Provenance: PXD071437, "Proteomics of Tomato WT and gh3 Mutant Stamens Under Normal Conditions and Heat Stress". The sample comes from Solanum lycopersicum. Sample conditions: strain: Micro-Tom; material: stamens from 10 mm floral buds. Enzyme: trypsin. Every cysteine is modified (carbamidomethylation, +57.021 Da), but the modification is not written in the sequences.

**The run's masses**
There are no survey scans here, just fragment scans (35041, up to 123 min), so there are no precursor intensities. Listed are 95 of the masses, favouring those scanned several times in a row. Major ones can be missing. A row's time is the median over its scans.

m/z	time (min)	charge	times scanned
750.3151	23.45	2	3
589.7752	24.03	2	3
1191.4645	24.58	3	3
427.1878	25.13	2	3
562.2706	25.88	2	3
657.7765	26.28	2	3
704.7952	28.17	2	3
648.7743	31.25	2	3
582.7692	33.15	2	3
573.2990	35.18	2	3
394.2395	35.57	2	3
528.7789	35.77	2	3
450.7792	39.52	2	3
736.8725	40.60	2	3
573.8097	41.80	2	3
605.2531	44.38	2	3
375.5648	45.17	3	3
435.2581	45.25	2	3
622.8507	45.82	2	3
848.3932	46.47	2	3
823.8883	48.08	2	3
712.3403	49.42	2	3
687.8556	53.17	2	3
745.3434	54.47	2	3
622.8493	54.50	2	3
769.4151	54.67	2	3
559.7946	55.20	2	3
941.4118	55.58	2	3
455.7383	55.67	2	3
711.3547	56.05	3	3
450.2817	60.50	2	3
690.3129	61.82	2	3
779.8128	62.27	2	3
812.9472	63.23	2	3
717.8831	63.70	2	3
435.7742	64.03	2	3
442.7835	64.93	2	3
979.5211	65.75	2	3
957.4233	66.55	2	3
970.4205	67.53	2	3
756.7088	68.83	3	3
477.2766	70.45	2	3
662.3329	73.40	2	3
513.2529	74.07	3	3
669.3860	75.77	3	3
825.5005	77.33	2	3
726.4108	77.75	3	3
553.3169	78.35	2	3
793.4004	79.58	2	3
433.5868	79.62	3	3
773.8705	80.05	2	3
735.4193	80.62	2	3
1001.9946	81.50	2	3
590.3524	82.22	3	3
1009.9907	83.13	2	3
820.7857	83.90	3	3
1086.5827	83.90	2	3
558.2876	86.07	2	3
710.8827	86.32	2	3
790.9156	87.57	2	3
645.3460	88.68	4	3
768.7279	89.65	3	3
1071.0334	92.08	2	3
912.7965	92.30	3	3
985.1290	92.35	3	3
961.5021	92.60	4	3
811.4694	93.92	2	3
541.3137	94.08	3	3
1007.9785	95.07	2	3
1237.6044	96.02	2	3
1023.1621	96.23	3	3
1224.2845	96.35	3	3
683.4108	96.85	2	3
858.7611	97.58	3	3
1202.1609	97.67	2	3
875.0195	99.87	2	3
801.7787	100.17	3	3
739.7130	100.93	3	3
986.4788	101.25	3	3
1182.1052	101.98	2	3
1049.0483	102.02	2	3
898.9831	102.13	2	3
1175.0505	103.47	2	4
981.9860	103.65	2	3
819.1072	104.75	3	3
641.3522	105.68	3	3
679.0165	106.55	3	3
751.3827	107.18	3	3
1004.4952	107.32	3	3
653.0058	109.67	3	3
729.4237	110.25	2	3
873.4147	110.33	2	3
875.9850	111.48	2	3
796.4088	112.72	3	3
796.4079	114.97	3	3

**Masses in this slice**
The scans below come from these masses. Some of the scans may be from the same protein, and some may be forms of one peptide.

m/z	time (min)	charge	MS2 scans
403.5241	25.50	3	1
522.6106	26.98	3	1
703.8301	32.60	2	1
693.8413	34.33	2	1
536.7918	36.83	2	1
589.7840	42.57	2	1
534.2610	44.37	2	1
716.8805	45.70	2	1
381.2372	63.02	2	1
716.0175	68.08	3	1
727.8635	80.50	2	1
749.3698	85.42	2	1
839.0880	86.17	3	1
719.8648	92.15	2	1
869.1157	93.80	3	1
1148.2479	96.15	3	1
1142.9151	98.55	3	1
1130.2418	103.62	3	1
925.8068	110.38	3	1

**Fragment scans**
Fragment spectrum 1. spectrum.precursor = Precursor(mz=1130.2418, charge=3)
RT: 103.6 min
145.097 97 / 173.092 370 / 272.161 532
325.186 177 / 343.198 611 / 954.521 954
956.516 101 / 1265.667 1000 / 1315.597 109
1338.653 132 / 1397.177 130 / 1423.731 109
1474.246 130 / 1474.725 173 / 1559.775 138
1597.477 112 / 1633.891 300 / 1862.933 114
Peptide: TAVAVGVDGLFMEVHNDPLSAPVDGPTQWPLR
Estimated probability: 0.90
Competing matches: none in contention
Protein: 3-deoxy-8-phosphooctulonate synthase (kdsA, A0A3Q7J1M2)
Peak annotations: y8+ 954.521, y11+ 1265.667, y13+ 1423.731, y15+ 1633.891, y17+ 1862.933, y24++ 1338.653, y27++ 1474.246, b2+ 173.092, b3+ 272.161, b4+ 343.198, b4-H2O+ 325.186, a2+ 145.097

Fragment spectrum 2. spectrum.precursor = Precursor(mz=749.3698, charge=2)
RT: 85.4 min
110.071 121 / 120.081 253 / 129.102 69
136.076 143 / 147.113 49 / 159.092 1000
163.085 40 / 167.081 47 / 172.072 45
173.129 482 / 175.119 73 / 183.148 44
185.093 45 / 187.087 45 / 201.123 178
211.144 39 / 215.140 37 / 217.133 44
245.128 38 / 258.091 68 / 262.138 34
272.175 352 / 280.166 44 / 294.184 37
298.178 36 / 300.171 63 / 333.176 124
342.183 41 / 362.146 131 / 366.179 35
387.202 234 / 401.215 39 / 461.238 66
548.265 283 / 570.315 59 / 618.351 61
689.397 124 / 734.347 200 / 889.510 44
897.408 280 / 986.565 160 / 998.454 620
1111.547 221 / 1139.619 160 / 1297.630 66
Peptide: SIWITYWSQADK
Estimated probability: 0.99
Competing matches: none in contention
Protein: Catalase isozyme 2 (CAT2, Q9XHH3)
Peak annotations: y1+ 147.113, y2+ 262.138, y3+ 333.176, y4+ 461.238, y5+ 548.265, y6+ 734.347, y7+ 897.408, y8+ 998.454, y9+ 1111.547, y10+ 1297.630, b2+ 201.123, b3+ 387.202, y1-H2O+ 129.102, a2+ 173.129, internal IT 215.140, internal IW-CO 272.175, internal IW 300.171, internal WIT 401.215, Imm-Y 136.076, Imm-W 159.092

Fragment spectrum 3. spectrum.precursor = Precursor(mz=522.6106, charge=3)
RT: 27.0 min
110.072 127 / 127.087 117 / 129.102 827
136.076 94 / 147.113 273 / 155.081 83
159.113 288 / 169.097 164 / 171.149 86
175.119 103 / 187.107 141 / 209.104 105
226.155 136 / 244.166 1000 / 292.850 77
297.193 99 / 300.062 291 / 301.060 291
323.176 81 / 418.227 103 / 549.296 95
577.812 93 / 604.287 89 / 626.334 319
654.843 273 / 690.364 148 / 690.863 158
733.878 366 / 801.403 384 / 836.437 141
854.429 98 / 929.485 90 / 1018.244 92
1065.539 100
Peptide: VSAGPGPAKPETTEPK
Estimated probability: 0.99
Competing matches: none in contention
Protein: GrpE protein homolog (A0A3Q7IKY6)
Peak annotations: y1+ 147.113, y2+ 244.166, y7+ 801.403, y8+ 929.485, y10++ 549.296, y11++ 577.812, y12++ 626.334, y13++ 654.843, y14++ 690.364, y15++ 733.878, b2+ 187.107, y1-H2O+ 129.102, y2-H2O+ 226.155, b2-H2O+ 169.097, a2+ 159.113, internal GP-CO 127.087, internal GP 155.081, internal PAK 297.193, y14++ isotope 690.863

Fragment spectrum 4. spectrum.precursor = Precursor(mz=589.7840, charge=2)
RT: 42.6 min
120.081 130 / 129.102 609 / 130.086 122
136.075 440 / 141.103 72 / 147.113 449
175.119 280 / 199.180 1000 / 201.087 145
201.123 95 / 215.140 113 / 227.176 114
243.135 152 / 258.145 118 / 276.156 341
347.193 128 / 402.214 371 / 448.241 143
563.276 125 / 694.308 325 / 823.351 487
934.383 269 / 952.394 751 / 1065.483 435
Peptide: ILEEMDTAEK
Estimated probability: 0.99
Competing matches: none in contention
Protein: Uncharacterized protein (A0A3Q7HFK3)
Peak annotations: y1+ 147.113, y2+ 276.156, y3+ 347.193, y4+ 448.241, y6+ 694.308, y7+ 823.351, y8+ 952.394, y9+ 1065.483, b2+ 227.176, y1-H2O+ 129.102, y1-NH3+ 130.086, y2-H2O+ 258.145, y8-H2O+ 934.383, a2+ 199.180, internal AE 201.087, internal LE-CO 215.140, internal LE 243.135

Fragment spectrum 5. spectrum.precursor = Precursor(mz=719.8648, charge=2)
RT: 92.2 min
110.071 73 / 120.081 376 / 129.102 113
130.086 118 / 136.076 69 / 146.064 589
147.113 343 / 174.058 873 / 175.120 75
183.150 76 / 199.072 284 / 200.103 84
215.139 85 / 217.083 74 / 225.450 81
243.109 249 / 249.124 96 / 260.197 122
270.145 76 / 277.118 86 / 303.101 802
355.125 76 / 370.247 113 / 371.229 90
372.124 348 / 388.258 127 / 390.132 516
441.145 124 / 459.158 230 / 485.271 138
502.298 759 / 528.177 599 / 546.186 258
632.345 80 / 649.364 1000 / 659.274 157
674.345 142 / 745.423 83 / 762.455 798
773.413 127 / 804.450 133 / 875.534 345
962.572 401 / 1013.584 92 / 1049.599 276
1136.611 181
Peptide: [Acetyl]-MESSSLLFNQLK
Estimated probability: 0.99
Competing matches: none in contention
Protein: 3-deoxy-8-phosphooctulonate synthase (kdsA, A0A3Q7J1M2)
Peak annotations: y1+ 147.113, y2+ 260.197, y3+ 388.258, y4+ 502.298, y5+ 649.364, y6+ 762.455, y7+ 875.534, y8+ 962.572, y9+ 1049.599, b1+ 174.058, b2+ 303.101, b3+ 390.132, y1-H2O+ 129.102, y1-NH3+ 130.086, y3-H2O+ 370.247, y3-NH3+ 371.229, y4-NH3+ 485.271, y5-NH3+ 632.345, y6-NH3+ 745.423, b3-H2O+ 372.124, b4-H2O+ 459.158, b5-H2O+ 546.186, b6-H2O+ 659.274, a1+ 146.064, internal ES-H2O 199.072, internal ES 217.083, internal NQ 243.109, Imm-F 120.081

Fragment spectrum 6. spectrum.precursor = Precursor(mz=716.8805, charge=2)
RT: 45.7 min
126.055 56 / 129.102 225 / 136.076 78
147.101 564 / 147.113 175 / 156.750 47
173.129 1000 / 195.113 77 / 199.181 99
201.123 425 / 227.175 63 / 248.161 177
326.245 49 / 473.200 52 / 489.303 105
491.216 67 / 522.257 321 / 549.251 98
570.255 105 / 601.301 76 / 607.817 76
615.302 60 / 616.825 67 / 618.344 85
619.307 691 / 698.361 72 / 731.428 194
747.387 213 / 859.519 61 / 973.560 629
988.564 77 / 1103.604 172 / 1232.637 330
Peptide: SIEDEKIELQTK
Estimated probability: 0.99
Competing matches: none in contention
Protein: GrpE protein homolog (A0A3Q7IKY6)
Peak annotations: y1+ 147.113, y2+ 248.161, y4+ 489.303, y5+ 618.344, y6+ 731.428, y7+ 859.519, y8+ 988.564, y9+ 1103.604, y10+ 1232.637, y10++ 616.825, b2+ 201.123, y1-H2O+ 129.102, y10-H2O++ 607.817, a2+ 173.129

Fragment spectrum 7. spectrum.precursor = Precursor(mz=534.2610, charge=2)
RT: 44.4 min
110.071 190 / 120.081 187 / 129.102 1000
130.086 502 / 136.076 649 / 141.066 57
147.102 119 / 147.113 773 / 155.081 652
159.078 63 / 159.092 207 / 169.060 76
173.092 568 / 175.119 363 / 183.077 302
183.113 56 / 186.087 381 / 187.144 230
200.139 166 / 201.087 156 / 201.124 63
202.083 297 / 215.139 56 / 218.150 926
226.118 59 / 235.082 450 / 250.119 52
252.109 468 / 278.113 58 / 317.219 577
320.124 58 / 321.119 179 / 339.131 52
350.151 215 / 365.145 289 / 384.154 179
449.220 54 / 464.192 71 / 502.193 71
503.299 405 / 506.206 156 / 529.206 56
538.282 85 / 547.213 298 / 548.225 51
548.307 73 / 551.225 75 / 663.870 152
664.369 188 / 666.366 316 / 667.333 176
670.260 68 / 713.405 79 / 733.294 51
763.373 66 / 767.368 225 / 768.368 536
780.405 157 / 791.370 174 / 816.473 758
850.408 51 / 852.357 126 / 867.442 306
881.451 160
Peptide: EASNYWVAK
Estimated probability: 0.99
Competing matches: none in contention
Protein: Uncharacterized protein (A0A3Q7HFK3)
Peak annotations: y1+ 147.113, y2+ 218.150, y3+ 317.219, y4+ 503.299, y5+ 666.366, y6+ 780.405, y7+ 867.442, b2+ 201.087, y1-H2O+ 129.102, y1-NH3+ 130.086, y2-H2O+ 200.139, y2-NH3+ 201.124, y6-NH3+ 763.373, y7-NH3+ 850.408, b2-H2O+ 183.077, b4-H2O+ 384.154, b5-H2O+ 547.213, b6-H2O+ 733.294, a2+ 173.092, internal AS-H2O 141.066, internal AS 159.078, internal SN 202.083, internal NY-CO 250.119, internal NY 278.113, internal YW 350.151, internal SNY 365.145, internal YWV 449.220, internal NYW 464.192, internal SNYW 551.225, Imm-Y 136.076, Imm-W 159.092

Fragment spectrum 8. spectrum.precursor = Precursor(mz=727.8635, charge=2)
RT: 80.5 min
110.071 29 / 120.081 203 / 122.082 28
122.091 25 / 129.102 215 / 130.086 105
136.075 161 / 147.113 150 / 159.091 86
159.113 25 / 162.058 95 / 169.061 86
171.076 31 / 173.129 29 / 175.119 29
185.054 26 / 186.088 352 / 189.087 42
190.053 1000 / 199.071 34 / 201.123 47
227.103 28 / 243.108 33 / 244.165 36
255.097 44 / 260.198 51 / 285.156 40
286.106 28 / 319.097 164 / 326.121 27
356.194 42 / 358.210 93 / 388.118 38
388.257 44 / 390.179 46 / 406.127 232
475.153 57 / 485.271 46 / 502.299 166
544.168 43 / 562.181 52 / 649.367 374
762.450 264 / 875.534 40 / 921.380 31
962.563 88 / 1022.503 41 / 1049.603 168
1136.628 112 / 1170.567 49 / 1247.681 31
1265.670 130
Compared with scan 5, the neutral mass is about 16.00 Da heavier. The peaks in common include that scan's y2+, y3+, y4+, y5+, y6+, y7+, y8+ and y9+. Shifted by that mass: that scan's b1+ to 190.053, b2+ to 319.097, b3+ to 406.127.
Peptide: [Acetyl]-M[Oxidation]ESSSLLFNQLK
Estimated probability: 0.99
Competing matches: none in contention
Protein: 3-deoxy-8-phosphooctulonate synthase (kdsA, A0A3Q7J1M2)
Peak annotations: y1+ 147.113, y2+ 260.198, y3+ 388.257, y4+ 502.299, y5+ 649.367, y6+ 762.450, y7+ 875.534, y8+ 962.563, y9+ 1049.603, y10+ 1136.628, y11+ 1265.670, b1+ 190.053, b2+ 319.097, b3+ 406.127, y1-H2O+ 129.102, y1-NH3+ 130.086, y4-NH3+ 485.271, b2-CH4SO+ 255.097, b3-H2O+ 388.118, b4-H2O+ 475.153, b5-H2O+ 562.181, a1+ 162.058, internal SL-CO 173.129, internal SL 201.123, internal NQ 243.108, internal NQL 356.194, internal FNQ 390.179, Imm-F 120.081

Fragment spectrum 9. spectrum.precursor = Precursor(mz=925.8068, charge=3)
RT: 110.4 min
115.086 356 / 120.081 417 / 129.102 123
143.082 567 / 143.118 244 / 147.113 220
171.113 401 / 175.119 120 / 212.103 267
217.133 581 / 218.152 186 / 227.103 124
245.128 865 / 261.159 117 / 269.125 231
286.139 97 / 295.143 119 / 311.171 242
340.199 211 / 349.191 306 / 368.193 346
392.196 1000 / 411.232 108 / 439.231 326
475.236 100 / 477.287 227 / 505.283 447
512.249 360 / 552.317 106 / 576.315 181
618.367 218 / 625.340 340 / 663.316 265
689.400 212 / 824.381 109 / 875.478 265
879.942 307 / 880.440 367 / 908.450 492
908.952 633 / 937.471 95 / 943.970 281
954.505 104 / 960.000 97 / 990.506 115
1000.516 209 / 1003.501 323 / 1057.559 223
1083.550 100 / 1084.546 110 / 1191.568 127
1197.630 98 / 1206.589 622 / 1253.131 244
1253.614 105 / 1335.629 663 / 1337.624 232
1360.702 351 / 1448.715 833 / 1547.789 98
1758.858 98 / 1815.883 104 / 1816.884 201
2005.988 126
Peptide: AAEPFFLLAGPNVIESEDHILYMAK
Estimated probability: 0.99
Competing matches: none in contention
Protein: 3-deoxy-8-phosphooctulonate synthase (kdsA, A0A3Q7J1M2)
Peak annotations: y1+ 147.113, y2+ 218.152, y3+ 349.191, y4+ 512.249, y5+ 625.340, y7+ 875.478, y8+ 990.506, y10+ 1206.589, y11+ 1335.629, y12+ 1448.715, y13+ 1547.789, y15+ 1758.858, y15++ 879.942, y16+ 1815.883, y16++ 908.450, y17++ 943.970, y18++ 1000.516, b2+ 143.082, b6+ 663.316, y1-H2O+ 129.102, a2+ 115.086, internal GPN 269.125, internal PNV 311.171, internal GPNV 368.193, internal PFF 392.196, internal PFFL 505.283, internal PFFLL 618.367, internal PFFLLA 689.400, Imm-F 120.081, y15++ isotope 880.440, y16++ isotope 908.952, y16+ isotope 1816.884

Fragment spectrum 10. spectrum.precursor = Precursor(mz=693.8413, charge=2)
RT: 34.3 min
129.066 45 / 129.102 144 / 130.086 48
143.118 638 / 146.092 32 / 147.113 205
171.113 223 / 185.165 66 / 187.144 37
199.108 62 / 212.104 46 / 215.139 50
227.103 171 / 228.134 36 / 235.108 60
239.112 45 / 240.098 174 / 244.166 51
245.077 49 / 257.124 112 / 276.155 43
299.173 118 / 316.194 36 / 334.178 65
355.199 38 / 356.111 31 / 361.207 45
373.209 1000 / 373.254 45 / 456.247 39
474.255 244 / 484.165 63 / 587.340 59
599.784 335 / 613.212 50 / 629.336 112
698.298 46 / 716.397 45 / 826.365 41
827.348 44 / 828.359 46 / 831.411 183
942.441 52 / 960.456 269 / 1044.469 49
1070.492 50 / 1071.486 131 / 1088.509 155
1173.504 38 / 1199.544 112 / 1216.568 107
Peptide: AVQQEDELTPEK
Estimated probability: 0.99
Competing matches: none in contention
Protein: MPN domain-containing protein (LOC101259629, A0A3Q7GAC5)
Peak annotations: y1+ 147.113, y2+ 276.155, y3+ 373.209, y4+ 474.255, y5+ 587.340, y7+ 831.411, y8+ 960.456, y9+ 1088.509, y10+ 1216.568, b2+ 171.113, b3+ 299.173, y1-H2O+ 129.102, y1-NH3+ 130.086, y3-H2O+ 355.199, y4-H2O+ 456.247, y8-H2O+ 942.441, y9-H2O+ 1070.492, y9-NH3+ 1071.486, y10-NH3+ 1199.544, y10-H2O++ 599.784, a2+ 143.118, internal LT-CO 187.144, internal TP 199.108, internal LT 215.139, internal PE 227.103, internal VQ 228.134, internal ED 245.077, internal QQ 257.124

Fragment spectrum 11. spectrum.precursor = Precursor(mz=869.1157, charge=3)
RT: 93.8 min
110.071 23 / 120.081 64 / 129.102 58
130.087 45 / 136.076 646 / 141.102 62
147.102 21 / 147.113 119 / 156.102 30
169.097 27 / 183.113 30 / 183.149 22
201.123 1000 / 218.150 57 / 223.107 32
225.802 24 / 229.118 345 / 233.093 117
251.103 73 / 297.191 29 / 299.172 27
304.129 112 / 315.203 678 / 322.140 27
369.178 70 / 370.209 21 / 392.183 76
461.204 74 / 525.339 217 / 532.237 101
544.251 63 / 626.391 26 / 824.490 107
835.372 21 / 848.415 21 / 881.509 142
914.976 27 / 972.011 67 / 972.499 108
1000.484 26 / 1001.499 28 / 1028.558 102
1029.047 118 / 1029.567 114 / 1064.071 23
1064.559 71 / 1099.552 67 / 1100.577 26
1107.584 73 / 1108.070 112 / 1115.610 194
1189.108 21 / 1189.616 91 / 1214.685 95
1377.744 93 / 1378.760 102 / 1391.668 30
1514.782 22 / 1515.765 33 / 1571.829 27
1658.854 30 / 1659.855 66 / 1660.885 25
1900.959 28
Peptide: DIYSALNAVSGHYVSFGPTTPIPAK
Estimated probability: 0.99
Competing matches: none in contention
Protein: Uncharacterized protein (A0A3Q7HFK3)
Peak annotations: y1+ 147.113, y2+ 218.150, y3+ 315.203, y5+ 525.339, y6+ 626.391, y8+ 824.490, y9+ 881.509, y11+ 1115.610, y12+ 1214.685, y13+ 1377.744, y14+ 1514.782, y15+ 1571.829, y16+ 1658.854, y18++ 914.976, y19++ 972.011, y21++ 1064.071, y22++ 1107.584, y23++ 1189.108, b2+ 229.118, b3+ 392.183, b8+ 848.415, b13+ 1391.668, y1-H2O+ 129.102, y1-NH3+ 130.087, y3-H2O+ 297.191, b4-H2O+ 461.204, b5-H2O+ 532.237, a2+ 201.123, internal PA-CO 141.102, internal PA 169.097, internal YS-CO 223.107, internal YS-H2O 233.093, internal YS 251.103, internal ALN 299.172, internal YSA-H2O 304.129, internal YSA 322.140, internal ALNA 370.209, Imm-H 110.071, Imm-F 120.081, Imm-Y 136.076

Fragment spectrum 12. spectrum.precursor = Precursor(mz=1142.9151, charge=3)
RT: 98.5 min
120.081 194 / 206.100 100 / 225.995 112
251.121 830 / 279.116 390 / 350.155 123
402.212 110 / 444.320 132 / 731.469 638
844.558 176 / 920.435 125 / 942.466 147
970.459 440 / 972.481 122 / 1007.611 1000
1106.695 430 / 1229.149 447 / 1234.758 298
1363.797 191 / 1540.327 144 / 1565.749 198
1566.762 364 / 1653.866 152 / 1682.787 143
Peptide: MFAGAGGALGHPPPDSPTLDSSEQVYISSLALLK
Estimated probability: 0.90
Competing matches: none in contention
Protein: MPN domain-containing protein (LOC101259629, A0A3Q7GAC5)
Peak annotations: y4+ 444.320, y7+ 731.469, y8+ 844.558, y9+ 1007.611, y10+ 1106.695, y11+ 1234.758, y12+ 1363.797, y23++ 1229.149, b2+ 279.116, b3+ 350.155, b11+ 970.459, a2+ 251.121, a11+ 942.466, Imm-F 120.081

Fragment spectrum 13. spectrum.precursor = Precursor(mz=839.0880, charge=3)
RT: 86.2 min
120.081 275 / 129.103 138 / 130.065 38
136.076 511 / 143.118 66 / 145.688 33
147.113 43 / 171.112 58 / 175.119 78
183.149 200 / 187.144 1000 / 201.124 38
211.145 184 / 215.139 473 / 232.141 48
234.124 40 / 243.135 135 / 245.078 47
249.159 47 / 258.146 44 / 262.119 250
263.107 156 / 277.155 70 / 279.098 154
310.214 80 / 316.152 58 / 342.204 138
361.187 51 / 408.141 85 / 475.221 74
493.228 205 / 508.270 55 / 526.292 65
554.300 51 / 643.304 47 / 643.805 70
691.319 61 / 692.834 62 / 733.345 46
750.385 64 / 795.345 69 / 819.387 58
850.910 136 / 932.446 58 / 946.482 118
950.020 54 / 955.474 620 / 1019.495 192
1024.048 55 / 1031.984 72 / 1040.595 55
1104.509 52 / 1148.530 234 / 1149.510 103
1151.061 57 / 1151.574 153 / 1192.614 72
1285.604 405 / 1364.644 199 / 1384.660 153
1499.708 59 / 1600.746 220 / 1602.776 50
Peptide: TIYDIPIVTDVHESIQCEAVGR
Estimated probability: 0.99
Competing matches: none in contention
Protein: 3-deoxy-8-phosphooctulonate synthase (kdsA, A0A3Q7J1M2)
Peak annotations: y1+ 175.119, y2+ 232.141, y6+ 691.319, y7+ 819.387, y8+ 932.446, y9+ 1019.495, y10+ 1148.530, y11+ 1285.604, y11++ 643.304, y12+ 1384.660, y12++ 692.834, y13+ 1499.708, y14+ 1600.746, y17++ 955.474, y20++ 1151.061, b2+ 215.139, b4+ 493.228, y17-H2O++ 946.482, b4-H2O+ 475.221, a2+ 187.144, internal AV-CO 143.118, internal AV 171.112, internal IP-CO 183.149, internal VT 201.124, internal IP 211.145, internal IY-CO 249.159, internal IY 277.155, internal YD 279.098, internal PIV 310.214, internal VTD 316.152, Imm-Y 136.076, y11++ isotope 643.805

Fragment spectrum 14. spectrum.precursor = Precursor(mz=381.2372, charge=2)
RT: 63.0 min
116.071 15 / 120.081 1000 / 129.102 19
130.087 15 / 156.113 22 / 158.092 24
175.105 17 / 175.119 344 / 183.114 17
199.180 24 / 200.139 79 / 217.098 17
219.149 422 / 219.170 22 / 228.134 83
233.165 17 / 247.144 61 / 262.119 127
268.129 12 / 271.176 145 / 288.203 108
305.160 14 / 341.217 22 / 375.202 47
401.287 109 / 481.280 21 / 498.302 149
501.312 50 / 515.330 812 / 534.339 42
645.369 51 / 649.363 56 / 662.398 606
Peptide: not identified

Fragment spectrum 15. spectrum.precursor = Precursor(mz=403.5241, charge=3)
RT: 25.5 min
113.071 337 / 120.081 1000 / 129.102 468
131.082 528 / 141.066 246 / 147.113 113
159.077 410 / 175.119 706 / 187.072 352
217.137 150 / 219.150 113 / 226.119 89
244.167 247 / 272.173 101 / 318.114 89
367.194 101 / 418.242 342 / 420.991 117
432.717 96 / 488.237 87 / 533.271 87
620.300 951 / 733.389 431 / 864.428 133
Peptide: none found

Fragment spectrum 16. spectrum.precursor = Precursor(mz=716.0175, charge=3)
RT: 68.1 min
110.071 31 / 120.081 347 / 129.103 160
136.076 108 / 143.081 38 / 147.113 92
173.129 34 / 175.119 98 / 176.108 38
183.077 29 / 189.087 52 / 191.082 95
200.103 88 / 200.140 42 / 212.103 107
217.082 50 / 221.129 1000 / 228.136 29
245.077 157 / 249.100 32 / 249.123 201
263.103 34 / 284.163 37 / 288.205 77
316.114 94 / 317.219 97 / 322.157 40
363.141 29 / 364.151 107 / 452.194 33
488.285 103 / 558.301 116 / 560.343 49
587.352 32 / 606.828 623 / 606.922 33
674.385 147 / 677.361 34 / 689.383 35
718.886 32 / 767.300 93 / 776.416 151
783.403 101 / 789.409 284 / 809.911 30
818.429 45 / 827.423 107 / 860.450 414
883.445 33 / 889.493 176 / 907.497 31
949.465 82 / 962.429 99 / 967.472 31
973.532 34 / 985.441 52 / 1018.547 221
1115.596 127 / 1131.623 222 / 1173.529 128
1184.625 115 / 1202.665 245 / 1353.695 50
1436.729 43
Peptide: STLNMDKGDPNIADSVAELR
Estimated probability: 0.99
Competing matches: none in contention
Protein: Uncharacterized protein (A0A3Q7HFK3)
Peak annotations: y1+ 175.119, y2+ 288.205, y4+ 488.285, y5+ 587.352, y6+ 674.385, y7+ 789.409, y8+ 860.450, y9+ 973.532, y11+ 1184.625, b2+ 189.087, b9+ 962.429, b11+ 1173.529, b3-H2O+ 284.163

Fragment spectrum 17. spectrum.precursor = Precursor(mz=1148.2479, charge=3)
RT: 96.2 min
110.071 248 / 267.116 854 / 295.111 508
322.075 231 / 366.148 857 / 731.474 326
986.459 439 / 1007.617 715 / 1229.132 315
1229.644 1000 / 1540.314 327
Relative to scan 12, this peptide measures about 16.00 Da heavier. Recurring here: scan 12's y7+, y9+ and y23++. Moved by the same mass: scan 12's b2+ to 295.111, b3+ to 366.148, b11+ to 986.459.
Peptide: M[Oxidation]FAGAGGALGHPPPDSPTLDSSEQVYISSLALLK
Estimated probability: 0.60
Competing matches: none in contention
Protein: MPN domain-containing protein (LOC101259629, A0A3Q7GAC5), if the peptide is right
Peak annotations: y7+ 731.474, y9+ 1007.617, y23++ 1229.132, b2+ 295.111, b3+ 366.148, b11+ 986.459, a2+ 267.116, Imm-H 110.071

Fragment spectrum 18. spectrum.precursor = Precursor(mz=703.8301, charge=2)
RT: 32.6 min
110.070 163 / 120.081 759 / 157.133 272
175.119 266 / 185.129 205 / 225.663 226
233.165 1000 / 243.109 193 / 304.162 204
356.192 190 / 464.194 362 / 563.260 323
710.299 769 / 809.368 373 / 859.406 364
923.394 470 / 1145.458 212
Peptide: LAGNQNVM[Oxidation]VCER
Estimated probability: 0.99
Competing matches: none in contention
Protein: 3-deoxy-8-phosphooctulonate synthase (kdsA, A0A3Q7J1M2)
Peak annotations: y1+ 175.119, y2+ 304.162, y3+ 464.194, y4+ 563.260, y5+ 710.299, y6+ 809.368, y7+ 923.394, b2+ 185.129, b4+ 356.192, y7-CH4SO+ 859.406, a2+ 157.133, internal NQ 243.109

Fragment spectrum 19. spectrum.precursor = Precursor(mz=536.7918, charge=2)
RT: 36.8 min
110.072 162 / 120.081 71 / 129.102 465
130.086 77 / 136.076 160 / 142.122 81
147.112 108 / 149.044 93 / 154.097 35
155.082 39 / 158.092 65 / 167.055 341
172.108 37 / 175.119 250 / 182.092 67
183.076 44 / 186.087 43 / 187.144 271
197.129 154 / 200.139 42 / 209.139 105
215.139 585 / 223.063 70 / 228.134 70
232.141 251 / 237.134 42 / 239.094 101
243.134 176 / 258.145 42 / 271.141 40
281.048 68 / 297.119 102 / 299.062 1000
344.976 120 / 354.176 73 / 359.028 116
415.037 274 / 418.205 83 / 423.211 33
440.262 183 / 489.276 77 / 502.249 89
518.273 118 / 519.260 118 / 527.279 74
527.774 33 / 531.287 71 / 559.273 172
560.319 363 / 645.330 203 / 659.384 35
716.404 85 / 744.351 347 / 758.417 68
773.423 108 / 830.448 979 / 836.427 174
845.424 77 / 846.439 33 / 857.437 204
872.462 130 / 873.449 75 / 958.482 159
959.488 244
Peptide: LEGGGVASGGLR
Estimated probability: 0.99
Competing matches: none in contention
Protein: 3-deoxy-8-phosphooctulonate synthase (kdsA, A0A3Q7J1M2)
Peak annotations: y1+ 175.119, y5+ 489.276, y6+ 560.319, y7+ 659.384, y8+ 716.404, y9+ 773.423, y10+ 830.448, y11+ 959.488, b2+ 243.134, y1-NH3+ 158.092, a2+ 215.139, internal GVA 228.134, internal VAS 258.145, internal GGGV 271.141

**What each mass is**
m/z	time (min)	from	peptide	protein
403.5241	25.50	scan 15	unlabelled	-
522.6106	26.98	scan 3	VSAGPGPAKPETTEPK	GrpE protein homolog (A0A3Q7IKY6)
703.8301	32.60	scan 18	LAGNQNVM[Oxidation]VCER	kdsA
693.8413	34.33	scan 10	AVQQEDELTPEK	MPN domain-containing protein (A0A3Q7GAC5)
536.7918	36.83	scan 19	LEGGGVASGGLR	kdsA
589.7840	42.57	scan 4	ILEEMDTAEK	Uncharacterized protein (A0A3Q7HFK3)
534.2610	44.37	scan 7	EASNYWVAK	Uncharacterized protein (A0A3Q7HFK3)
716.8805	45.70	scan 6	SIEDEKIELQTK	GrpE protein homolog (A0A3Q7IKY6)
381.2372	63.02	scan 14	unlabelled	-
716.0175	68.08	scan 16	STLNMDKGDPNIADSVAELR	Uncharacterized protein (A0A3Q7HFK3)
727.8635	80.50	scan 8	[Acetyl]-M[Oxidation]ESSSLLFNQLK	kdsA
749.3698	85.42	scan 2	SIWITYWSQADK	CAT2
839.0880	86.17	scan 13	TIYDIPIVTDVHESIQCEAVGR	kdsA
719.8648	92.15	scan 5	[Acetyl]-MESSSLLFNQLK	kdsA
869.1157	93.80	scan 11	DIYSALNAVSGHYVSFGPTTPIPAK	Uncharacterized protein (A0A3Q7HFK3)
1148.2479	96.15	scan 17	M[Oxidation]FAGAGGALGHPPPDSPTLDSSEQVYISSLALLK (uncertain)	MPN domain-containing protein (A0A3Q7GAC5), if the peptide is right
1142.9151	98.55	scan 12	MFAGAGGALGHPPPDSPTLDSSEQVYISSLALLK	MPN domain-containing protein (A0A3Q7GAC5)
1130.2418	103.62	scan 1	TAVAVGVDGLFMEVHNDPLSAPVDGPTQWPLR	kdsA
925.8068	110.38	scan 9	AAEPFFLLAGPNVIESEDHILYMAK	kdsA

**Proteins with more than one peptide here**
- Scans 1, 5, 8, 9, 13, 18 and 19: 6 peptides of 3-deoxy-8-phosphooctulonate synthase (kdsA, A0A3Q7J1M2). These scans cover residues 1-37, 84-105, 155-166, 208-219 and 228-259 of its 290 residues.
- Scans 3 and 6: 2 peptides of GrpE protein homolog (A0A3Q7IKY6). These scans cover residues 67-78 and 223-238 of its 263 residues.
- Scans 4, 7, 11 and 16: 4 peptides of Uncharacterized protein (A0A3Q7HFK3). These scans cover residues 110-138, 153-177 and 182-191 of its 197 residues.
- Scans 10 and 12: 2 peptides of MPN domain-containing protein (LOC101259629, A0A3Q7GAC5). These scans cover residues 10-43 and 261-272 of its 312 residues. Scan 17 may belong here too.